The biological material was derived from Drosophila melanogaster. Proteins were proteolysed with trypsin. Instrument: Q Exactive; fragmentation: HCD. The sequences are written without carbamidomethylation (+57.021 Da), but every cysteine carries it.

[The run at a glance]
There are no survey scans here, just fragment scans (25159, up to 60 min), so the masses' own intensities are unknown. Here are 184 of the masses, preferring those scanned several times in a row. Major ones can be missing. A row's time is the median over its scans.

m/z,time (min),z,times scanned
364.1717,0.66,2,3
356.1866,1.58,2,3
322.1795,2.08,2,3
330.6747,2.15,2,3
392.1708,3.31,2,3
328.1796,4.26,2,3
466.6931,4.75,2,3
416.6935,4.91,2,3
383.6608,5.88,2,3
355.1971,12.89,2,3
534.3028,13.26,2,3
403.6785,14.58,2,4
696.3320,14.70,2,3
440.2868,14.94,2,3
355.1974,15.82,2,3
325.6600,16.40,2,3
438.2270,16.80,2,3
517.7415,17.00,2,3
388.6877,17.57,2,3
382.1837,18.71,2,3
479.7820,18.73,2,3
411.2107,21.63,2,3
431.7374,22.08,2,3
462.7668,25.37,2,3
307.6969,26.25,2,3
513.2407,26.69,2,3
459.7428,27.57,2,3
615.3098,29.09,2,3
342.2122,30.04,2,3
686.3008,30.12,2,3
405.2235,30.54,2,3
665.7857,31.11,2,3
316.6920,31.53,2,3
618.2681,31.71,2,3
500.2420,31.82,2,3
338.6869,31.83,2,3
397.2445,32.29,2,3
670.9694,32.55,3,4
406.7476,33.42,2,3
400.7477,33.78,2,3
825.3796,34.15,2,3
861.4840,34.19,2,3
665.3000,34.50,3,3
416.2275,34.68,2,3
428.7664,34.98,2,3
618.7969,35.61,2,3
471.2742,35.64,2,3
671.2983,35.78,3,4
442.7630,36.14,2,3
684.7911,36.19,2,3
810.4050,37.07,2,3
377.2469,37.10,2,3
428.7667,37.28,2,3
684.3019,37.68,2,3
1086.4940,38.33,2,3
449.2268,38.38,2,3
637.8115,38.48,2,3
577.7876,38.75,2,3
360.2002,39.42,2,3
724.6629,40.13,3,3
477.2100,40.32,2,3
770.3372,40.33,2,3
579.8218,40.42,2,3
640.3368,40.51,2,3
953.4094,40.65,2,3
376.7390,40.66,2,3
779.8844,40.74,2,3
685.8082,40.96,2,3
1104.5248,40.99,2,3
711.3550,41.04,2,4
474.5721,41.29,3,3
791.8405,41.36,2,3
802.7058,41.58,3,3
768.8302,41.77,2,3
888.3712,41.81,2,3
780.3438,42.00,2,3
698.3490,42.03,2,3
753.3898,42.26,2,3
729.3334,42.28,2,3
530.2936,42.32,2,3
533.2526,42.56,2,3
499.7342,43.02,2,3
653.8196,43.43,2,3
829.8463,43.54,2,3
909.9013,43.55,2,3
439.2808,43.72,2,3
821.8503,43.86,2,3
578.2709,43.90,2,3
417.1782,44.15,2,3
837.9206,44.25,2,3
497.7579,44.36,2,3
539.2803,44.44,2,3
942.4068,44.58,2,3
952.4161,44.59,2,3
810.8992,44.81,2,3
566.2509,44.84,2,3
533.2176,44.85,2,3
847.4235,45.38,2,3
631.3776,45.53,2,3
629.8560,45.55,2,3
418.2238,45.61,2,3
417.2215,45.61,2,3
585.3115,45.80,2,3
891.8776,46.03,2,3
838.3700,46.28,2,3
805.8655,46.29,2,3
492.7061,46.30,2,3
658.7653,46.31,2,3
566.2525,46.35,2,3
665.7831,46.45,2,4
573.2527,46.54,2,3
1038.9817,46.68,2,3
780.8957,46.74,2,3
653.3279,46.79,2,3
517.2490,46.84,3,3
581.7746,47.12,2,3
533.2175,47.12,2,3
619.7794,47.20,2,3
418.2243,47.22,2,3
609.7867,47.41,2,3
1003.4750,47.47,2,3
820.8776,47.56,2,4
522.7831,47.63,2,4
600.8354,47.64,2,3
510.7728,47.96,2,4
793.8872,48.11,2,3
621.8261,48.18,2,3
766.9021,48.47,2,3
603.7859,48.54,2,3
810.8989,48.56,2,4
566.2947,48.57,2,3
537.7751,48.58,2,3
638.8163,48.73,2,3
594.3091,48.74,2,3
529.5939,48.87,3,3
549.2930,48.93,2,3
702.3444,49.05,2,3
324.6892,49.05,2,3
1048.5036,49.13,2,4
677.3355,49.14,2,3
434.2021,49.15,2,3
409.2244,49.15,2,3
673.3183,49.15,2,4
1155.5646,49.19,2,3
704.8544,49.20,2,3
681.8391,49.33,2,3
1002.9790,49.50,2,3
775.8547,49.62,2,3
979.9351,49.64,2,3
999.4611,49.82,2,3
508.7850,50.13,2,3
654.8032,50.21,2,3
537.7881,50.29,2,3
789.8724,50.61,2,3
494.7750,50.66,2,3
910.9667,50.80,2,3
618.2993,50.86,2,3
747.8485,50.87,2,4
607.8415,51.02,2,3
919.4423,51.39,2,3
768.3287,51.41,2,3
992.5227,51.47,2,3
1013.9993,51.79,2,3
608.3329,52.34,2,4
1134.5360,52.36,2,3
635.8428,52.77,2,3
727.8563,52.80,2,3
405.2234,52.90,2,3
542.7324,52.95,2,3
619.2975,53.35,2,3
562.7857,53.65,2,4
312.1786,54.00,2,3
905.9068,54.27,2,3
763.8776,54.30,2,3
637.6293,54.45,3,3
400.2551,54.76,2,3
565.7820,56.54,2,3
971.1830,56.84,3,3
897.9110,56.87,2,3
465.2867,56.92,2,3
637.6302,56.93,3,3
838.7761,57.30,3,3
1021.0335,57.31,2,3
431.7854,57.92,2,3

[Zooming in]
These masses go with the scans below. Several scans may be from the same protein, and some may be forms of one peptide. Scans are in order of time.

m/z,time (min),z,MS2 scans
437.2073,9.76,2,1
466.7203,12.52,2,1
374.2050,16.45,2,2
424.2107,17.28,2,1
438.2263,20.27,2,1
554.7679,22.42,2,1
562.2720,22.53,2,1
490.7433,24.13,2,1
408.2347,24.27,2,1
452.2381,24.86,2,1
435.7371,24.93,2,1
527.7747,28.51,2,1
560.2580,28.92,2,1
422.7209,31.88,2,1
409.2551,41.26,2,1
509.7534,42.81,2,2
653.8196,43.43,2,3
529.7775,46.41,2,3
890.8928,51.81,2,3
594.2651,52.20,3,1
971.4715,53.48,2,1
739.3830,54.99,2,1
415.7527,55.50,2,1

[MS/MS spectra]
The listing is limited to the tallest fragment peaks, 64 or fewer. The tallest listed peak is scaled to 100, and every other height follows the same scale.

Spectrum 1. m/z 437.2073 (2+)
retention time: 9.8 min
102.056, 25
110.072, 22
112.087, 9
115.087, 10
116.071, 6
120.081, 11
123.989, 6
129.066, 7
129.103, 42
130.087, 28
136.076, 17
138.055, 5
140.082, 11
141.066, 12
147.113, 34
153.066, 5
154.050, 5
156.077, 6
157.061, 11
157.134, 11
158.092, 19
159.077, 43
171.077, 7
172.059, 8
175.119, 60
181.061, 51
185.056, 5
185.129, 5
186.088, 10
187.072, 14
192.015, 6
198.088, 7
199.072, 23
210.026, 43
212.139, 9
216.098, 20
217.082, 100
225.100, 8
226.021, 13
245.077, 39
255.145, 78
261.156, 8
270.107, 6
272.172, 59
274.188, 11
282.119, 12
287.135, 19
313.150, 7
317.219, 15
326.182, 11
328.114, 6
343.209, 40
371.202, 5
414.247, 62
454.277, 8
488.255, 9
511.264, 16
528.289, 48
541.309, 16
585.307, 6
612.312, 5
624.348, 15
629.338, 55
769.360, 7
Fragment ions: 175.119 = y1; 272.172 = y2; 343.209 = y3; 414.247 = y4; 528.289 = y5; 629.338 = y6; 245.077 = b2; 158.092 = y1-NH3; 255.145 = y2-NH3; 326.182 = y3-NH3; 511.264 = y5-NH3; 612.312 = y6-NH3; 328.114 = b3-H2O; 217.082 = a2; 186.088 = int NA; 198.088 = int TN-H2O; 216.098 = int TN; 287.135 = int TNA; 102.056 = imm(E); 112.087 = imm(R-NH3)
Leading candidate: DETNAAPR [confident, 99%]
Protein: ER membrane protein complex subunit 2 (EMC2A, Q8SZM8)

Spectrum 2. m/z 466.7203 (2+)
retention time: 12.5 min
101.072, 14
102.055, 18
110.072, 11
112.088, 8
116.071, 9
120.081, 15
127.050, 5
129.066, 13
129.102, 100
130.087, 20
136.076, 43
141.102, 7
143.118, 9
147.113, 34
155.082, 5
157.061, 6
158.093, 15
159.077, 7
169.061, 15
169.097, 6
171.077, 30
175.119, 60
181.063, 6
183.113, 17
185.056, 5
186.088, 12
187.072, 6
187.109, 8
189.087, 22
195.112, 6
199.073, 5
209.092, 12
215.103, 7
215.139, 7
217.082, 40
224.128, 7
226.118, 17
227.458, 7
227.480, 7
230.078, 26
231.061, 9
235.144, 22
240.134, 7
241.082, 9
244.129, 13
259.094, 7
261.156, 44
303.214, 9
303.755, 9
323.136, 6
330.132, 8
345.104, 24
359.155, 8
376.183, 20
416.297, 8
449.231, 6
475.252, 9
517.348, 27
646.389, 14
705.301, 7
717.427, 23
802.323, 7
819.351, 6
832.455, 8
Fragment ions: 147.113 = y1; 261.156 = y2; 376.183 = y3; 475.252 = y4; 705.301 = y6; 819.351 = y7; 129.102 = y1-H2O; 130.087 = y1-NH3; 244.129 = y2-NH3; 359.155 = y3-NH3; 802.323 = y7-NH3
Leading candidate: INDDVDNK [confident, 99%]
Protein: Vesicle-fusing ATPase 1 (comt, P46461)
Likely interfering peptide: TDAETLKR (2+, m/z 467.25): 175.119 = y1; 217.082 = b2; 303.214 = y2; 416.297 = y3; 517.348 = y4; 646.389 = y5; 717.427 = y6; 832.455 = y7

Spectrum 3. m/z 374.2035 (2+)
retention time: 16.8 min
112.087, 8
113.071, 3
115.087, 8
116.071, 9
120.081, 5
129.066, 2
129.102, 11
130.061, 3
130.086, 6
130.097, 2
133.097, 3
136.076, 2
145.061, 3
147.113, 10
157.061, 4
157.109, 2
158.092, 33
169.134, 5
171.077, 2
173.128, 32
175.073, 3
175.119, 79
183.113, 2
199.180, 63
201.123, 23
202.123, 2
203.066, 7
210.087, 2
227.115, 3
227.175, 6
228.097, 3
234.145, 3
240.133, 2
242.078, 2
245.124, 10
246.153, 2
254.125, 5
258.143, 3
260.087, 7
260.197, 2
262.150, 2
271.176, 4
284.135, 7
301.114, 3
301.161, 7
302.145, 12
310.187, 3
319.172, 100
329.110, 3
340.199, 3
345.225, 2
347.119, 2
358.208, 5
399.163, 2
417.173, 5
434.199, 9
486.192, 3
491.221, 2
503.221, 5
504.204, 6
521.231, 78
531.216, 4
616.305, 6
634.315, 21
Fragment ions: 175.119 = y1; 262.150 = y2; 319.172 = y3; 434.199 = y4; 521.231 = y5; 634.315 = y6; 227.175 = b2; 157.109 = y1-H2O; 158.092 = y1-NH3; 245.124 = y2-NH3; 301.161 = y3-H2O; 302.145 = y3-NH3; 417.173 = y4-NH3; 503.221 = y5-H2O; 504.204 = y5-NH3; 616.305 = y6-H2O; 199.180 = a2; 145.061 = int GS; 173.128 = int LS-CO; 175.073 = int SD-CO; 183.113 = int LS-H2O; 201.123 = int LS; 203.066 = int SD; 242.078 = int SDG-H2O; 260.087 = int SDG; 347.119 = int SDGS; 112.087 = imm(R-NH3)
Leading candidate: LLSDGSR [confident, 99%]
Protein: fumarate hydratase (Fum1, Q8SXM1)

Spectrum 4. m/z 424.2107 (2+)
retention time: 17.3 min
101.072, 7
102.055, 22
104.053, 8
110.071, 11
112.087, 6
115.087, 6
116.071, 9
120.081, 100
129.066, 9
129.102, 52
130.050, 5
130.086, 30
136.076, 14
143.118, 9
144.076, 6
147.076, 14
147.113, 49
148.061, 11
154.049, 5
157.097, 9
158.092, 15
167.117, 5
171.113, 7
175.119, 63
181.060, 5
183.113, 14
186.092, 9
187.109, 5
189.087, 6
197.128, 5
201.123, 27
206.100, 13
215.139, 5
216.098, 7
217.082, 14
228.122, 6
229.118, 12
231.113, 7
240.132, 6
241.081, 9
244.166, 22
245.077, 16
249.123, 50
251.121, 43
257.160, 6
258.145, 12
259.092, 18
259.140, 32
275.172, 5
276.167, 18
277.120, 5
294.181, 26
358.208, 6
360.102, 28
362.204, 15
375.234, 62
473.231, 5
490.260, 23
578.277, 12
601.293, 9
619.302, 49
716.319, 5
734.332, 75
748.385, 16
Fragment ions: 175.119 = y1; 276.167 = y2; 375.234 = y3; 490.260 = y4; 619.302 = y5; 734.332 = y6; 229.118 = b2; 158.092 = y1-NH3; 259.140 = y2-NH3; 358.208 = y3-NH3; 473.231 = y4-NH3; 601.293 = y5-H2O; 716.319 = y6-H2O; 201.123 = a2; 360.102 = int DED; 102.055 = imm(E); 112.087 = imm(R-NH3)
Leading candidate: IDEDVTR [confident, 99%]
Protein: Transporter (CG1732, Q6NND1)

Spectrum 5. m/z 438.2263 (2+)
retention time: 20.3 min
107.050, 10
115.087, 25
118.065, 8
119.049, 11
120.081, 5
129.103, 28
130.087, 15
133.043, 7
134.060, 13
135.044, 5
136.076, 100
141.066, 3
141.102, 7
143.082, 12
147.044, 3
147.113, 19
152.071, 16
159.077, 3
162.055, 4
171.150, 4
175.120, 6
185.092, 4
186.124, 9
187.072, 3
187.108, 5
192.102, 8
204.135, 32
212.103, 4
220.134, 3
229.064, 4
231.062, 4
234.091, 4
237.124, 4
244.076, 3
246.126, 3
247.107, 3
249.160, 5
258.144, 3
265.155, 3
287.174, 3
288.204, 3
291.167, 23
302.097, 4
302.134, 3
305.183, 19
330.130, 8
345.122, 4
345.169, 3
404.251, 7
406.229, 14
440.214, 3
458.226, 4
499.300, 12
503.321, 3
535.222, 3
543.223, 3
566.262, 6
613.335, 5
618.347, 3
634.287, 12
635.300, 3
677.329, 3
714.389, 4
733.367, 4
Fragment ions: 147.113 = y1; 204.135 = y2; 291.167 = y3; 404.251 = y4; 503.321 = y5; 618.347 = y6; 733.367 = y7; 143.082 = b2; 129.103 = y1-H2O; 130.087 = y1-NH3; 186.124 = y2-H2O; 187.108 = y2-NH3; 115.087 = a2; 258.144 = int ISG; 302.097 = int ADD; 330.130 = int DDV
Leading candidate: AADDVISGK [confident, 99%]
Protein: fumarate hydratase (Fum1, Q8SXM1)

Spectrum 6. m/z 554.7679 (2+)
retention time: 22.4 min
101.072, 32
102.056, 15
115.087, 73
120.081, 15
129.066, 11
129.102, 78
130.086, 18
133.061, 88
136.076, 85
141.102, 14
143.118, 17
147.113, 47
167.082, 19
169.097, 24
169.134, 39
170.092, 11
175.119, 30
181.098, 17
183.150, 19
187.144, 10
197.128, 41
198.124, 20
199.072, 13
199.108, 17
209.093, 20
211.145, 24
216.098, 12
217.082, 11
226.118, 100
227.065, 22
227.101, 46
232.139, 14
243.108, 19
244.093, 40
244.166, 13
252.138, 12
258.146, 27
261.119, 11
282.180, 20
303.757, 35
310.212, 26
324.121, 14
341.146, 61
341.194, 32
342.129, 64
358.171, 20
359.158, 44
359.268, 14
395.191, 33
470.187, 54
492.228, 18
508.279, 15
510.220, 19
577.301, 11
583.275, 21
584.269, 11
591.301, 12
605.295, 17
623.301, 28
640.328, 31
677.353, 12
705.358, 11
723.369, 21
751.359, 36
Fragment ions: 133.061 = y1; 261.119 = y2; 358.171 = y3; 211.145 = b2; 282.180 = b3; 508.279 = b5; 623.301 = b6; 751.359 = b7; 243.108 = y2-H2O; 244.093 = y2-NH3; 341.146 = y3-NH3; 605.295 = b6-H2O; 183.150 = a2; 723.369 = a7; 324.121 = int PED-H2O; 342.129 = int PED; 395.191 = int PAPE; 470.187 = int PEDQ; 510.220 = int PAPED; 101.072 = imm(Q); 102.056 = imm(E)
Leading candidate: LPAPEDQPQN [confident, 99%]
Protein: Glycogen phosphorylase (Glyp, Q9XTL9)

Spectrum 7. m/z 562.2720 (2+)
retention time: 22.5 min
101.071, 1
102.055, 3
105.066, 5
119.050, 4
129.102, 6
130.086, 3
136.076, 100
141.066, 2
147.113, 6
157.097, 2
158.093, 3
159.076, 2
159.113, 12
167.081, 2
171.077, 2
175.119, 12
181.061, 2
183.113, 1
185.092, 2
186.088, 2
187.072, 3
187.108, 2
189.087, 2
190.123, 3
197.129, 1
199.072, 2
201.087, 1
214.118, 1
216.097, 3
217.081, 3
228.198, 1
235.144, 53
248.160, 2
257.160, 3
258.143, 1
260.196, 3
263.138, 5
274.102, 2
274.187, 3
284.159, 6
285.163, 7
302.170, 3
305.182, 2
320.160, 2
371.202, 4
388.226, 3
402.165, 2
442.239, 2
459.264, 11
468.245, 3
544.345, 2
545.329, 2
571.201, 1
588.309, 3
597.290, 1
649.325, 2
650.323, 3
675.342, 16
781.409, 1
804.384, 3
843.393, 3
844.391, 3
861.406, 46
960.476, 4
Fragment ions: 175.119 = y1; 274.187 = y2; 388.226 = y3; 459.264 = y4; 588.309 = y5; 675.342 = y6; 804.384 = y7; 861.406 = y8; 960.476 = y9; 263.138 = b2; 320.160 = b3; 158.093 = y1-NH3; 257.160 = y2-NH3; 371.202 = y3-NH3; 442.239 = y4-NH3; 843.393 = y8-H2O; 235.144 = a2; 129.102 = int VG-CO; 157.097 = int VG; 159.076 = int GE-CO; 186.088 = int AN; 187.072 = int GE; 189.087 = int ES-CO; 199.072 = int ES-H2O; 201.087 = int EA; 214.118 = int NV; 217.081 = int ES; 274.102 = int GES; 402.165 = int SEAN; 102.055 = imm(E); 136.076 = imm(Y)
Leading candidate: YVGESEANVR [confident, 99%]
Protein: Vesicle-fusing ATPase 1 (comt, P46461)

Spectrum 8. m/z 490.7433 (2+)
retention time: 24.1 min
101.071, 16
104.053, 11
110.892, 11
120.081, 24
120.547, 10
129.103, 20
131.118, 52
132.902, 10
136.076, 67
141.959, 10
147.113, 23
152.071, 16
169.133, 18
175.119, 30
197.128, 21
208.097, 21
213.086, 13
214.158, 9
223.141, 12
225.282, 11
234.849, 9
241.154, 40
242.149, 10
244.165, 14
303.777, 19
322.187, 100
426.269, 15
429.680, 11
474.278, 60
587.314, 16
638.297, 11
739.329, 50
Fragment ions: 175.119 = y1; 322.187 = y2; 739.329 = y6; 242.149 = b2; 214.158 = a2; 101.071 = imm(Q); 120.081 = imm(F)
Leading candidate: LQTSNDFR [likely, 65%]
Protein: GH04232p (CT16527, Q9VPZ5), if the peptide is right

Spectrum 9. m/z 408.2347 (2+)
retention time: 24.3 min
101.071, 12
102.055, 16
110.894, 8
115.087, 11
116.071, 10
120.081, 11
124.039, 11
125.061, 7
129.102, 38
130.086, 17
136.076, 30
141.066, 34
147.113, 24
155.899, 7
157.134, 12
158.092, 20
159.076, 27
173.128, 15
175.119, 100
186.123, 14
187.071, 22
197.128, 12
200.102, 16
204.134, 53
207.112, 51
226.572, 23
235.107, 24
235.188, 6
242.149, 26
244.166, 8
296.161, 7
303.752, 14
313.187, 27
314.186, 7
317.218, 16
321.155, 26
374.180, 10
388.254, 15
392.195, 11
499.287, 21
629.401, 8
Fragment ions: 147.113 = y1; 204.134 = y2; 317.218 = y3; 388.254 = y4; 629.401 = y6; 187.071 = b2; 129.102 = y1-H2O; 130.086 = y1-NH3; 186.123 = y2-H2O; 499.287 = y5-NH3; 159.076 = a2; 242.149 = int AIG; 313.187 = int IQA; 101.071 = imm(Q); 102.055 = imm(E)
Leading candidate: GEIQAIGK [probable, 90%]
Protein: Vesicle-fusing ATPase 1 (comt, P46461)

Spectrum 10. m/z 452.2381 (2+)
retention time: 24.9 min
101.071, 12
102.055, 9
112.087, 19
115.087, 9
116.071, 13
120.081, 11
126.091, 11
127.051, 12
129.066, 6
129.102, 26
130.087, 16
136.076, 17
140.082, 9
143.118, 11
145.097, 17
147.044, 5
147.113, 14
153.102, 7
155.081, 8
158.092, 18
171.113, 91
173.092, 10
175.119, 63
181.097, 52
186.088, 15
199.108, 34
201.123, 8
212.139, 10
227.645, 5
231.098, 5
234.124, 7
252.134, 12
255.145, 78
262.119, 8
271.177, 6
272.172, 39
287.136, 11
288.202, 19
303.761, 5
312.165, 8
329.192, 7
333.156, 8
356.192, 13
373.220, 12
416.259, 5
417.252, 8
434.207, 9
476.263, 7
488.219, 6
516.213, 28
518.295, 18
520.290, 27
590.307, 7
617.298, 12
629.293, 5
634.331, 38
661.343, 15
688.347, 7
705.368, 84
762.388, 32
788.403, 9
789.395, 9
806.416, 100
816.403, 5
Fragment ions: 175.119 = y1; 272.172 = y2; 373.220 = y3; 520.290 = y4; 634.331 = y5; 705.368 = y6; 806.416 = y7; 199.108 = b2; 158.092 = y1-NH3; 255.145 = y2-NH3; 356.192 = y3-NH3; 688.347 = y6-NH3; 788.403 = y7-H2O; 789.395 = y7-NH3; 181.097 = b2-H2O; 252.134 = b3-H2O; 171.113 = a2; 145.097 = int TA-CO; 155.081 = int TA-H2O; 173.092 = int TA; 186.088 = int AN; 234.124 = int NF-CO; 262.119 = int NF; 287.136 = int TAN; 333.156 = int ANF; 112.087 = imm(R-NH3); 120.081 = imm(F)
Leading candidate: PTANFTPR [confident, 99%]
Protein: Glycogen phosphorylase (Glyp, Q9XTL9)

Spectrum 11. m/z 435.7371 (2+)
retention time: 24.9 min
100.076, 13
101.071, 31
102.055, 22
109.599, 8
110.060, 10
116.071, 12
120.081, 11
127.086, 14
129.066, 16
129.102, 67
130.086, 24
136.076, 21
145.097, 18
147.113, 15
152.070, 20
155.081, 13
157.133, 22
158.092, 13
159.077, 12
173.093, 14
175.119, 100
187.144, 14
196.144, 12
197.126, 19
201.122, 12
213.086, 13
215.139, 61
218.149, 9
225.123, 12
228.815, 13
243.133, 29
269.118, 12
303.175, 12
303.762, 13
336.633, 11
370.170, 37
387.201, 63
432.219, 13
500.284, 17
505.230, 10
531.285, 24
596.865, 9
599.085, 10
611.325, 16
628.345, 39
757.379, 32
Fragment ions: 175.119 = y1; 387.201 = y3; 500.284 = y4; 628.345 = y5; 757.379 = y6; 243.133 = b2; 158.092 = y1-NH3; 370.170 = y3-NH3; 611.325 = y5-NH3; 225.123 = b2-H2O; 215.139 = a2; 213.086 = int PD; 101.071 = imm(Q); 102.055 = imm(E)
Leading candidate: IEQLPDR [confident, 98%]
Protein: Transporter (CG1732, Q6NND1)

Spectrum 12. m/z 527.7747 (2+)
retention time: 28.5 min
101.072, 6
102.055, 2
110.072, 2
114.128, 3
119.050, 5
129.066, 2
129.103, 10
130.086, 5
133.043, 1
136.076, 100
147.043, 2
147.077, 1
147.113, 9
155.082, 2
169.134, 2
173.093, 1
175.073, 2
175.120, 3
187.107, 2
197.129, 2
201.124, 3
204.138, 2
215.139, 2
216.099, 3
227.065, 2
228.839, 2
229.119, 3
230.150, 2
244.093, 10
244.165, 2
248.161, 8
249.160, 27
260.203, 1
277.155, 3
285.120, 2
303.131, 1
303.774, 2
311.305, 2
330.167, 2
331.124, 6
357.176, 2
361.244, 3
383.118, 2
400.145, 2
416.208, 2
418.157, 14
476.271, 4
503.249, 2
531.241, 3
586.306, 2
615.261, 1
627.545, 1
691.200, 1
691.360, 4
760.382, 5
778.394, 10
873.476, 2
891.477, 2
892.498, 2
Fragment ions: 147.113 = y1; 248.161 = y2; 361.244 = y3; 476.271 = y4; 691.360 = y6; 778.394 = y7; 891.477 = y8; 277.155 = b2; 129.103 = y1-H2O; 130.086 = y1-NH3; 230.150 = y2-H2O; 760.382 = y7-H2O; 249.160 = a2; 147.077 = int SS-CO; 175.073 = int SS; 197.129 = int IT-H2O; 201.124 = int LS; 215.139 = int IT; 216.099 = int SQ; 229.119 = int DI; 244.093 = int QD; 285.120 = int SSQ-H2O; 303.131 = int SSQ; 330.167 = int DIT; 331.124 = int SQD; 357.176 = int QDI; 418.157 = int SSQD; 101.072 = imm(Q); 136.076 = imm(Y)
Leading candidate: YLSSQDITK [confident, 99%]
Protein: LD15586p (l(2)k09913, Q7K274)

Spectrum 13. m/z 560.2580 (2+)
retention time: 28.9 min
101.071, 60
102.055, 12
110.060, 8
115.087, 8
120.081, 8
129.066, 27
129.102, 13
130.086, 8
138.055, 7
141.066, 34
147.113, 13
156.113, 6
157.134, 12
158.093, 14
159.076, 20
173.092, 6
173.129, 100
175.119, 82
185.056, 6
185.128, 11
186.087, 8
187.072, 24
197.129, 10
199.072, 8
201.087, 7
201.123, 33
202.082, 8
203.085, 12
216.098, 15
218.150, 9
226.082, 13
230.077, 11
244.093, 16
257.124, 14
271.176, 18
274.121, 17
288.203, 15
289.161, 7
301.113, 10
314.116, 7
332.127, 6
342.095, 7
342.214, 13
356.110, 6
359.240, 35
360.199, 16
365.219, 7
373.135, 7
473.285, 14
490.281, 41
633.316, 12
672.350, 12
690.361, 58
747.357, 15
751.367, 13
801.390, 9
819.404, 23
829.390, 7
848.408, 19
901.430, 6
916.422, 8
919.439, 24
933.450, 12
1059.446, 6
Fragment ions: 175.119 = y1; 288.203 = y2; 359.240 = y3; 490.281 = y4; 690.361 = y6; 819.404 = y7; 933.450 = y8; 187.072 = b2; 301.113 = b3; 158.093 = y1-NH3; 271.176 = y2-NH3; 342.214 = y3-NH3; 672.350 = y6-H2O; 801.390 = y7-H2O; 916.422 = y8-NH3; 159.076 = a2; 274.121 = int AMA; 314.116 = int EAM-H2O; 332.127 = int EAM; 373.135 = int NEE; 102.055 = imm(E)
Leading candidate: ADNEEAMAIR [confident, 99%]
Protein: 6-phosphofructo 2-kinase/fructose 2,6-bisphosphatase long form (Pfrx, Q9VWH7)

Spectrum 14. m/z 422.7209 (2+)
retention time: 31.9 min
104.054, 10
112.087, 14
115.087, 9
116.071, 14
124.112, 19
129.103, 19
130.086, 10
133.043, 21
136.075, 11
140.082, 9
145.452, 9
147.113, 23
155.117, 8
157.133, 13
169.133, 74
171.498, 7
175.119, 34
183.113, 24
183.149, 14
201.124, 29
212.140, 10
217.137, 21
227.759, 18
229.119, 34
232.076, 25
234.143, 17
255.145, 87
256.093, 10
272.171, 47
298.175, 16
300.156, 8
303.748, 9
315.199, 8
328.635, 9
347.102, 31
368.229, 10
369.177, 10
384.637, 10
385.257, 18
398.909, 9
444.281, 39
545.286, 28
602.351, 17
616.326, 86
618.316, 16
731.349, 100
Fragment ions: 175.119 = y1; 272.171 = y2; 385.257 = y3; 545.286 = y4; 616.326 = y5; 731.349 = y6; 229.119 = b2; 300.156 = b3; 255.145 = y2-NH3; 368.229 = y3-NH3; 201.124 = a2; 232.076 = int AC; 347.102 = int DAC; 112.087 = imm(R-NH3); 133.043 = imm(C(cam))
Leading candidate: IDACLPR [confident, 99%]
Protein: fumarate hydratase (Fum1, Q8SXM1)

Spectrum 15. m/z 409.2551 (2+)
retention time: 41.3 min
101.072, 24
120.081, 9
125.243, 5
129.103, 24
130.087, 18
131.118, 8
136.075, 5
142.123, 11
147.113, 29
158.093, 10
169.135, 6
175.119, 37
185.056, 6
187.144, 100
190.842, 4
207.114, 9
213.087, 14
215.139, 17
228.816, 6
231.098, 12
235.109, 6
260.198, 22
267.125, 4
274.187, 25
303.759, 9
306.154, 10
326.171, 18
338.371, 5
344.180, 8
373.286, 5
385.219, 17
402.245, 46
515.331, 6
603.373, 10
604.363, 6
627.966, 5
Fragment ions: 147.113 = y1; 260.198 = y2; 373.286 = y3; 603.373 = y5; 215.139 = b2; 344.180 = b3; 129.103 = y1-H2O; 130.087 = y1-NH3; 326.171 = b3-H2O; 187.144 = a2; 213.087 = int ET-H2O; 231.098 = int ET
Leading candidate: TIETILK [probable, 95%]
Protein: Ribosomal protein S6 kinase (S6k, P91656)

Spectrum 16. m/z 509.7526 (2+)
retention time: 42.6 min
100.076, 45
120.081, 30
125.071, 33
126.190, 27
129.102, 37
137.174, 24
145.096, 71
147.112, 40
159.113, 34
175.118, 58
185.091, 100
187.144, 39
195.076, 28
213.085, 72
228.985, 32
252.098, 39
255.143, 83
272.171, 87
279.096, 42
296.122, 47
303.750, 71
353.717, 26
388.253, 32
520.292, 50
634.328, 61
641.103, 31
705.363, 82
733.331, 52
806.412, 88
Relative to scan 10, the neutral mass is about 115.03 Da heavier. Recurring here: scan 10's y1, y2, y5, y6 and y7.
Fragment ions: 175.118 = y1; 272.171 = y2; 634.328 = y5; 705.363 = y6; 806.412 = y7; 213.085 = b2; 255.143 = y2-NH3; 195.076 = b2-H2O; 296.122 = b3-H2O; 185.091 = a2; 120.081 = imm(F)
Leading candidate: DPTANFTPR [confident, 99%]
Protein: Glycogen phosphorylase (Glyp, Q9XTL9)

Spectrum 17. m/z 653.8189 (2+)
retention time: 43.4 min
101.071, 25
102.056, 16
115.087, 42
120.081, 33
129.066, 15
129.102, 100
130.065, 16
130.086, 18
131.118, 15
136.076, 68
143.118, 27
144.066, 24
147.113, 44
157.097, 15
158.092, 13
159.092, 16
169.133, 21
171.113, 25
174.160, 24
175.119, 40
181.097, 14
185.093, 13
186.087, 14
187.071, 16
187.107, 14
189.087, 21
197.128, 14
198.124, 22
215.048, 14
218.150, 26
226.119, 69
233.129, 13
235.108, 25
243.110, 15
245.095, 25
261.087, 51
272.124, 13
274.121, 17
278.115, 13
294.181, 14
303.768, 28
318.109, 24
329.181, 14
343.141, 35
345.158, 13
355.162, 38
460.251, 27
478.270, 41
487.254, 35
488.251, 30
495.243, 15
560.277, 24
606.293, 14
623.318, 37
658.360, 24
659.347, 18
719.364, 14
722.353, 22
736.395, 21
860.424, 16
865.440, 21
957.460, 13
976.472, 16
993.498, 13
Fragment ions: 147.113 = y1; 218.150 = y2; 460.251 = y4; 623.318 = y5; 736.395 = y6; 865.440 = y7; 993.498 = y8; 129.102 = y1-H2O; 130.086 = y1-NH3; 329.181 = y3-NH3; 606.293 = y5-NH3; 719.364 = y6-NH3; 976.472 = y8-NH3; 488.251 = y8-H2O^2+; 189.087 = a2; 355.162 = int PQE; 101.071 = imm(Q); 102.056 = imm(E); 136.076 = imm(Y)
Leading candidate: DTPQEIYNQAK [confident, 99%]
Protein: Lipid storage droplets surface-binding protein 2 (Lsd-2, Q9VXY7)

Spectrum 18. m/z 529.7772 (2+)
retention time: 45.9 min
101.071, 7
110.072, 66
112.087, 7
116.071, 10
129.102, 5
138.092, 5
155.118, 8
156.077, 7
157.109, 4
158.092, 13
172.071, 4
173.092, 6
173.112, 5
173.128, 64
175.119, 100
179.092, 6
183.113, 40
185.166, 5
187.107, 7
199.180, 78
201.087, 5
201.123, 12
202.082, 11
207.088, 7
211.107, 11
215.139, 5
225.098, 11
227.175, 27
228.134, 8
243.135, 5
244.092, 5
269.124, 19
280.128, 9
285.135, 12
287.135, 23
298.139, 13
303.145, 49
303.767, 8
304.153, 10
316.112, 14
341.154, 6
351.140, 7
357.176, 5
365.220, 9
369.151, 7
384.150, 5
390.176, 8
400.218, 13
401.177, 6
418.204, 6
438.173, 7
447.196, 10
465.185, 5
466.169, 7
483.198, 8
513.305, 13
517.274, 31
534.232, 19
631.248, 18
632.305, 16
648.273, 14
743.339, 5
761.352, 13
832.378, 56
Fragment ions: 175.119 = y1; 418.204 = y3; 517.274 = y4; 632.305 = y5; 832.378 = y7; 227.175 = b2; 157.109 = y1-H2O; 158.092 = y1-NH3; 401.177 = y3-NH3; 199.180 = a2; 316.112 = int AED; 101.071 = imm(Q); 112.087 = imm(R-NH3)
Leading candidate: LIAEDVQDR [confident, 99%]
Protein: Small ribosomal subunit protein eS1 (RpS3A, P55830)

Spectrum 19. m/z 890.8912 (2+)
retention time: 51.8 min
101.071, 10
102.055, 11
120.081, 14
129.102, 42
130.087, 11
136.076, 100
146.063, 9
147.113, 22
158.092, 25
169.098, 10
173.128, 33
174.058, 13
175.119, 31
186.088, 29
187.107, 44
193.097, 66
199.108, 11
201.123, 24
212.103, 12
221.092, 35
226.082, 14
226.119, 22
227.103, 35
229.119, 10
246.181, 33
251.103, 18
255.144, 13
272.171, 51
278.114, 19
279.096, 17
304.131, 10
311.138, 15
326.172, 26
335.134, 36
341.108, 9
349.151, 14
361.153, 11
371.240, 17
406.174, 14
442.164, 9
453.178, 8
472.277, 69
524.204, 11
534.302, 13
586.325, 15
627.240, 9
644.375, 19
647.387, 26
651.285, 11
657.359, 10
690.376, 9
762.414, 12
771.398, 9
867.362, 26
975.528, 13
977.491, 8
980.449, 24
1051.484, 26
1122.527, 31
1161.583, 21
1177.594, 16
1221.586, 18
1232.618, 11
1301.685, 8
Fragment ions: 147.113 = y1; 246.181 = y2; 472.277 = y4; 586.325 = y5; 657.359 = y6; 771.398 = y7; 221.092 = b2; 335.134 = b3; 406.174 = b4; 129.102 = y1-H2O; 130.087 = y1-NH3; 193.097 = a2; 326.172 = int PEV; 349.151 = int YNA; 102.055 = imm(E); 136.076 = imm(Y)
Leading candidate: GYNAYDYYNANPEVK [confident, 99%]
Protein: Glycogen phosphorylase (Glyp, Q9XTL9)

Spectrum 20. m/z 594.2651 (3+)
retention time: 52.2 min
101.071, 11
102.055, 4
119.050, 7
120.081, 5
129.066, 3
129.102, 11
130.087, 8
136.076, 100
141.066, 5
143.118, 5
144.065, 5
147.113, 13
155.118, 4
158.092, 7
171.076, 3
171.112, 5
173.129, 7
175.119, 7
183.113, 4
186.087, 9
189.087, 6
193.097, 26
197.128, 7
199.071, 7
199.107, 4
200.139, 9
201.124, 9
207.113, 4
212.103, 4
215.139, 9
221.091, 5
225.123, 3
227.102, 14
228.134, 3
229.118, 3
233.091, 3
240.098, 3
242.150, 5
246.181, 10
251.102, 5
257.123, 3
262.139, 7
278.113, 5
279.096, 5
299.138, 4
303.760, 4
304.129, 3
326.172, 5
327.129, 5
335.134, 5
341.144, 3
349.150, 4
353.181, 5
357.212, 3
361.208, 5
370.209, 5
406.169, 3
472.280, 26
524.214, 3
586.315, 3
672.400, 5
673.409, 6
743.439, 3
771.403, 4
Same neutral mass as scan 19, in a different charge state and at about the same time. The peaks in common include scan 19's b2, b3, b4, y1, y2, y4, y5 and y7.
Fragment ions: 147.113 = y1; 246.181 = y2; 472.280 = y4; 586.315 = y5; 771.403 = y7; 221.091 = b2; 335.134 = b3; 406.169 = b4; 129.102 = y1-H2O; 130.087 = y1-NH3; 357.212 = y3-H2O; 193.097 = a2; 158.092 = int NA-CO; 186.087 = int NA; 199.107 = int PE-CO; 201.124 = int EV-CO; 212.103 = int NP; 227.102 = int PE; 229.118 = int EV; 251.102 = int YD-CO; 278.113 = int YN; 279.096 = int YD; 326.172 = int PEV; 341.144 = int NPE; 349.150 = int YNA; 102.055 = imm(E); 136.076 = imm(Y)
Leading candidate: GYNAYDYYNANPEVK [confident, 99%]
Protein: Glycogen phosphorylase (Glyp, Q9XTL9)

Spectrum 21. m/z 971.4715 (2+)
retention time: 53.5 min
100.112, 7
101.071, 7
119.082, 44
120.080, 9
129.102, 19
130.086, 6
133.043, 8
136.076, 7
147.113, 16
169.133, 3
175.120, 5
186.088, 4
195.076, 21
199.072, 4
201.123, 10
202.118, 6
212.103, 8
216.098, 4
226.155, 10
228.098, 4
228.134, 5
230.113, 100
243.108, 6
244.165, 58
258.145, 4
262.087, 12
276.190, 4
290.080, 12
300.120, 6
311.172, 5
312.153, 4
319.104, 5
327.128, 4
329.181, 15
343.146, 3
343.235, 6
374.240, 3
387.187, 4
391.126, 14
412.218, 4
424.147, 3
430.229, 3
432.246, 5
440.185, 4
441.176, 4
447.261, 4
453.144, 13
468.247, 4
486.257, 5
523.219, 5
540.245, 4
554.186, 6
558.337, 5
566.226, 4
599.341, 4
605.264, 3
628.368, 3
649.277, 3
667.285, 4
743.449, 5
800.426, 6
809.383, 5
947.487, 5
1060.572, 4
Fragment ions: 147.113 = y1; 244.165 = y2; 343.235 = y3; 800.426 = y8; 947.487 = y9; 1060.572 = y10; 230.113 = b2; 329.181 = b3; 430.229 = b4; 129.102 = y1-H2O; 130.086 = y1-NH3; 226.155 = y2-H2O; 212.103 = b2-H2O; 311.172 = b3-H2O; 312.153 = b3-NH3; 412.218 = b4-H2O; 202.118 = a2; 186.088 = int QG; 201.123 = int VT; 216.098 = int GSA; 228.134 = int QV; 243.108 = int NQ; 258.145 = int SAV; 262.087 = int TC; 290.080 = int CE; 391.126 = int TCE; 453.144 = int CEY; 566.226 = int CEYL; 101.071 = imm(Q); 120.080 = imm(F); 133.043 = imm(C(cam)); 136.076 = imm(Y)
Leading candidate: TQVTCEYLFNQGSAVPK [confident, 99%]
Protein: S-adenosylmethionine synthase (Sams, P40320)

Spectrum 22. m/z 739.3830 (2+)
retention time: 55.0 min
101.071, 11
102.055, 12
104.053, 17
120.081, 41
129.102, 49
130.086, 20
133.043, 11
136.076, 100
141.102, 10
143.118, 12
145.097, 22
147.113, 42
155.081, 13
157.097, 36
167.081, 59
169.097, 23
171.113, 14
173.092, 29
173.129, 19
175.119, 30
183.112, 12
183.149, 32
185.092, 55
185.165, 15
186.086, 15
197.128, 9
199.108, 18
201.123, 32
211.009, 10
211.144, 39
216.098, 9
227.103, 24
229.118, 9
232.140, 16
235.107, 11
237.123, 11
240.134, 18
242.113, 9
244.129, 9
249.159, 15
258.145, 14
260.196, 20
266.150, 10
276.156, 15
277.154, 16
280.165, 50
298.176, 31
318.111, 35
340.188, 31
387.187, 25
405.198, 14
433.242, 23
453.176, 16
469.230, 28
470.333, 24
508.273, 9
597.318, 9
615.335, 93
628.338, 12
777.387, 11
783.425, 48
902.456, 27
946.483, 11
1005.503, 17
Fragment ions: no ion series assigned
Leading candidate: not identified

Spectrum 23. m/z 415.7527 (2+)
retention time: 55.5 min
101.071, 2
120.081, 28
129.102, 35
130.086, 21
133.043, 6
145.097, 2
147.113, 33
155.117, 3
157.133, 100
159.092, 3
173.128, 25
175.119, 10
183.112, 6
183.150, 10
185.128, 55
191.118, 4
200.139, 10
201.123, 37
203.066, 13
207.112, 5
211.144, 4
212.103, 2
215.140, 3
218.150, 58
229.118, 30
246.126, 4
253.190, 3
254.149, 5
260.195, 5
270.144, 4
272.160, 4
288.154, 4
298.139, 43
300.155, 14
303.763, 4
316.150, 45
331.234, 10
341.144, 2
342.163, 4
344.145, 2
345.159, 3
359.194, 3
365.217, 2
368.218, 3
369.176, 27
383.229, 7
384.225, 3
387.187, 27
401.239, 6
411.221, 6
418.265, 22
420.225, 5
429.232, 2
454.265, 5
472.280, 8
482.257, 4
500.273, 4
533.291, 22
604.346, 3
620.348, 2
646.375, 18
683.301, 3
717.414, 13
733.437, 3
Fragment ions: 147.113 = y1; 218.150 = y2; 331.234 = y3; 418.265 = y4; 533.291 = y5; 646.375 = y6; 717.414 = y7; 185.128 = b2; 500.273 = b5; 129.102 = y1-H2O; 130.086 = y1-NH3; 200.139 = y2-H2O; 201.123 = y2-NH3; 401.239 = y4-NH3; 482.257 = b5-H2O; 157.133 = a2; 203.066 = int DS; 229.118 = int LD; 254.149 = int SIA-H2O; 272.160 = int SIA; 298.139 = int LDS-H2O; 300.155 = int ALD; 316.150 = int LDS; 387.187 = int ALDS; 429.232 = int LDSI
Leading candidate: LALDSIAK [confident, 99%]
Protein: Small ribosomal subunit protein eS1 (RpS3A, P55830)

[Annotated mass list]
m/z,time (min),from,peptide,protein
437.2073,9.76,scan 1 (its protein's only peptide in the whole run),DETNAAPR,EMC2A (rests on one peptide)
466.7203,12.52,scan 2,INDDVDNK,comt
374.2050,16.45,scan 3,LLSDGSR,Fum1
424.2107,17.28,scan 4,IDEDVTR,Transporter (Q6NND1)
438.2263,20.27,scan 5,AADDVISGK,Fum1
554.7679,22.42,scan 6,LPAPEDQPQN,Glyp
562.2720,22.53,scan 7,YVGESEANVR,comt
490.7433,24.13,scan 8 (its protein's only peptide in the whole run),LQTSNDFR (uncertain),"GH04232p (Q9VPZ5), if the peptide is right (rests on one peptide)"
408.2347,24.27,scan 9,GEIQAIGK,comt
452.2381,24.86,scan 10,PTANFTPR,Glyp
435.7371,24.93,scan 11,IEQLPDR,Transporter (Q6NND1)
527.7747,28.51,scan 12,YLSSQDITK,LD15586p (Q7K274)
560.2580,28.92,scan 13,ADNEEAMAIR,Pfrx
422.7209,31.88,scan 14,IDACLPR,Fum1
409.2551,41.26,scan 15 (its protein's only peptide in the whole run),TIETILK,S6k (rests on one peptide)
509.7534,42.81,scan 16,DPTANFTPR,Glyp
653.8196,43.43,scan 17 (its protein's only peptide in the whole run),DTPQEIYNQAK,Lsd-2 (rests on one peptide)
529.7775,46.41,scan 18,LIAEDVQDR,RpS3A
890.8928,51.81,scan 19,GYNAYDYYNANPEVK,Glyp
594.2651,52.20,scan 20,GYNAYDYYNANPEVK,Glyp
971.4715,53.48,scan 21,TQVTCEYLFNQGSAVPK,Sams
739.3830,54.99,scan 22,unassigned,-
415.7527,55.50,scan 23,LALDSIAK,RpS3A

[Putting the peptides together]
- Scans 2, 7 and 9: 3 peptides of Vesicle-fusing ATPase 1 (comt, P46461). These scans cover residues 294-303, 420-427 and 689-696 of its 745 residues.
- Scans 3, 5 and 14: 3 peptides of fumarate hydratase (Fum1, Q8SXM1). These scans cover residues 107-115, 247-253 and 407-413 of its 495 residues.
- Scans 4 and 11: 2 peptides of Transporter (CG1732, Q6NND1). These scans cover residues 52-58 and 611-617 of its 636 residues.
- Scans 6, 10, 16, 19 and 20: 4 peptides of Glycogen phosphorylase (Glyp, Q9XTL9). These scans cover residues 594-602, 726-740 and 835-844 of its 844 residues.
- Scans 18 and 23: 2 peptides of Small ribosomal subunit protein eS1 (RpS3A, P55830). These scans cover residues 89-97 and 191-198 of its 268 residues.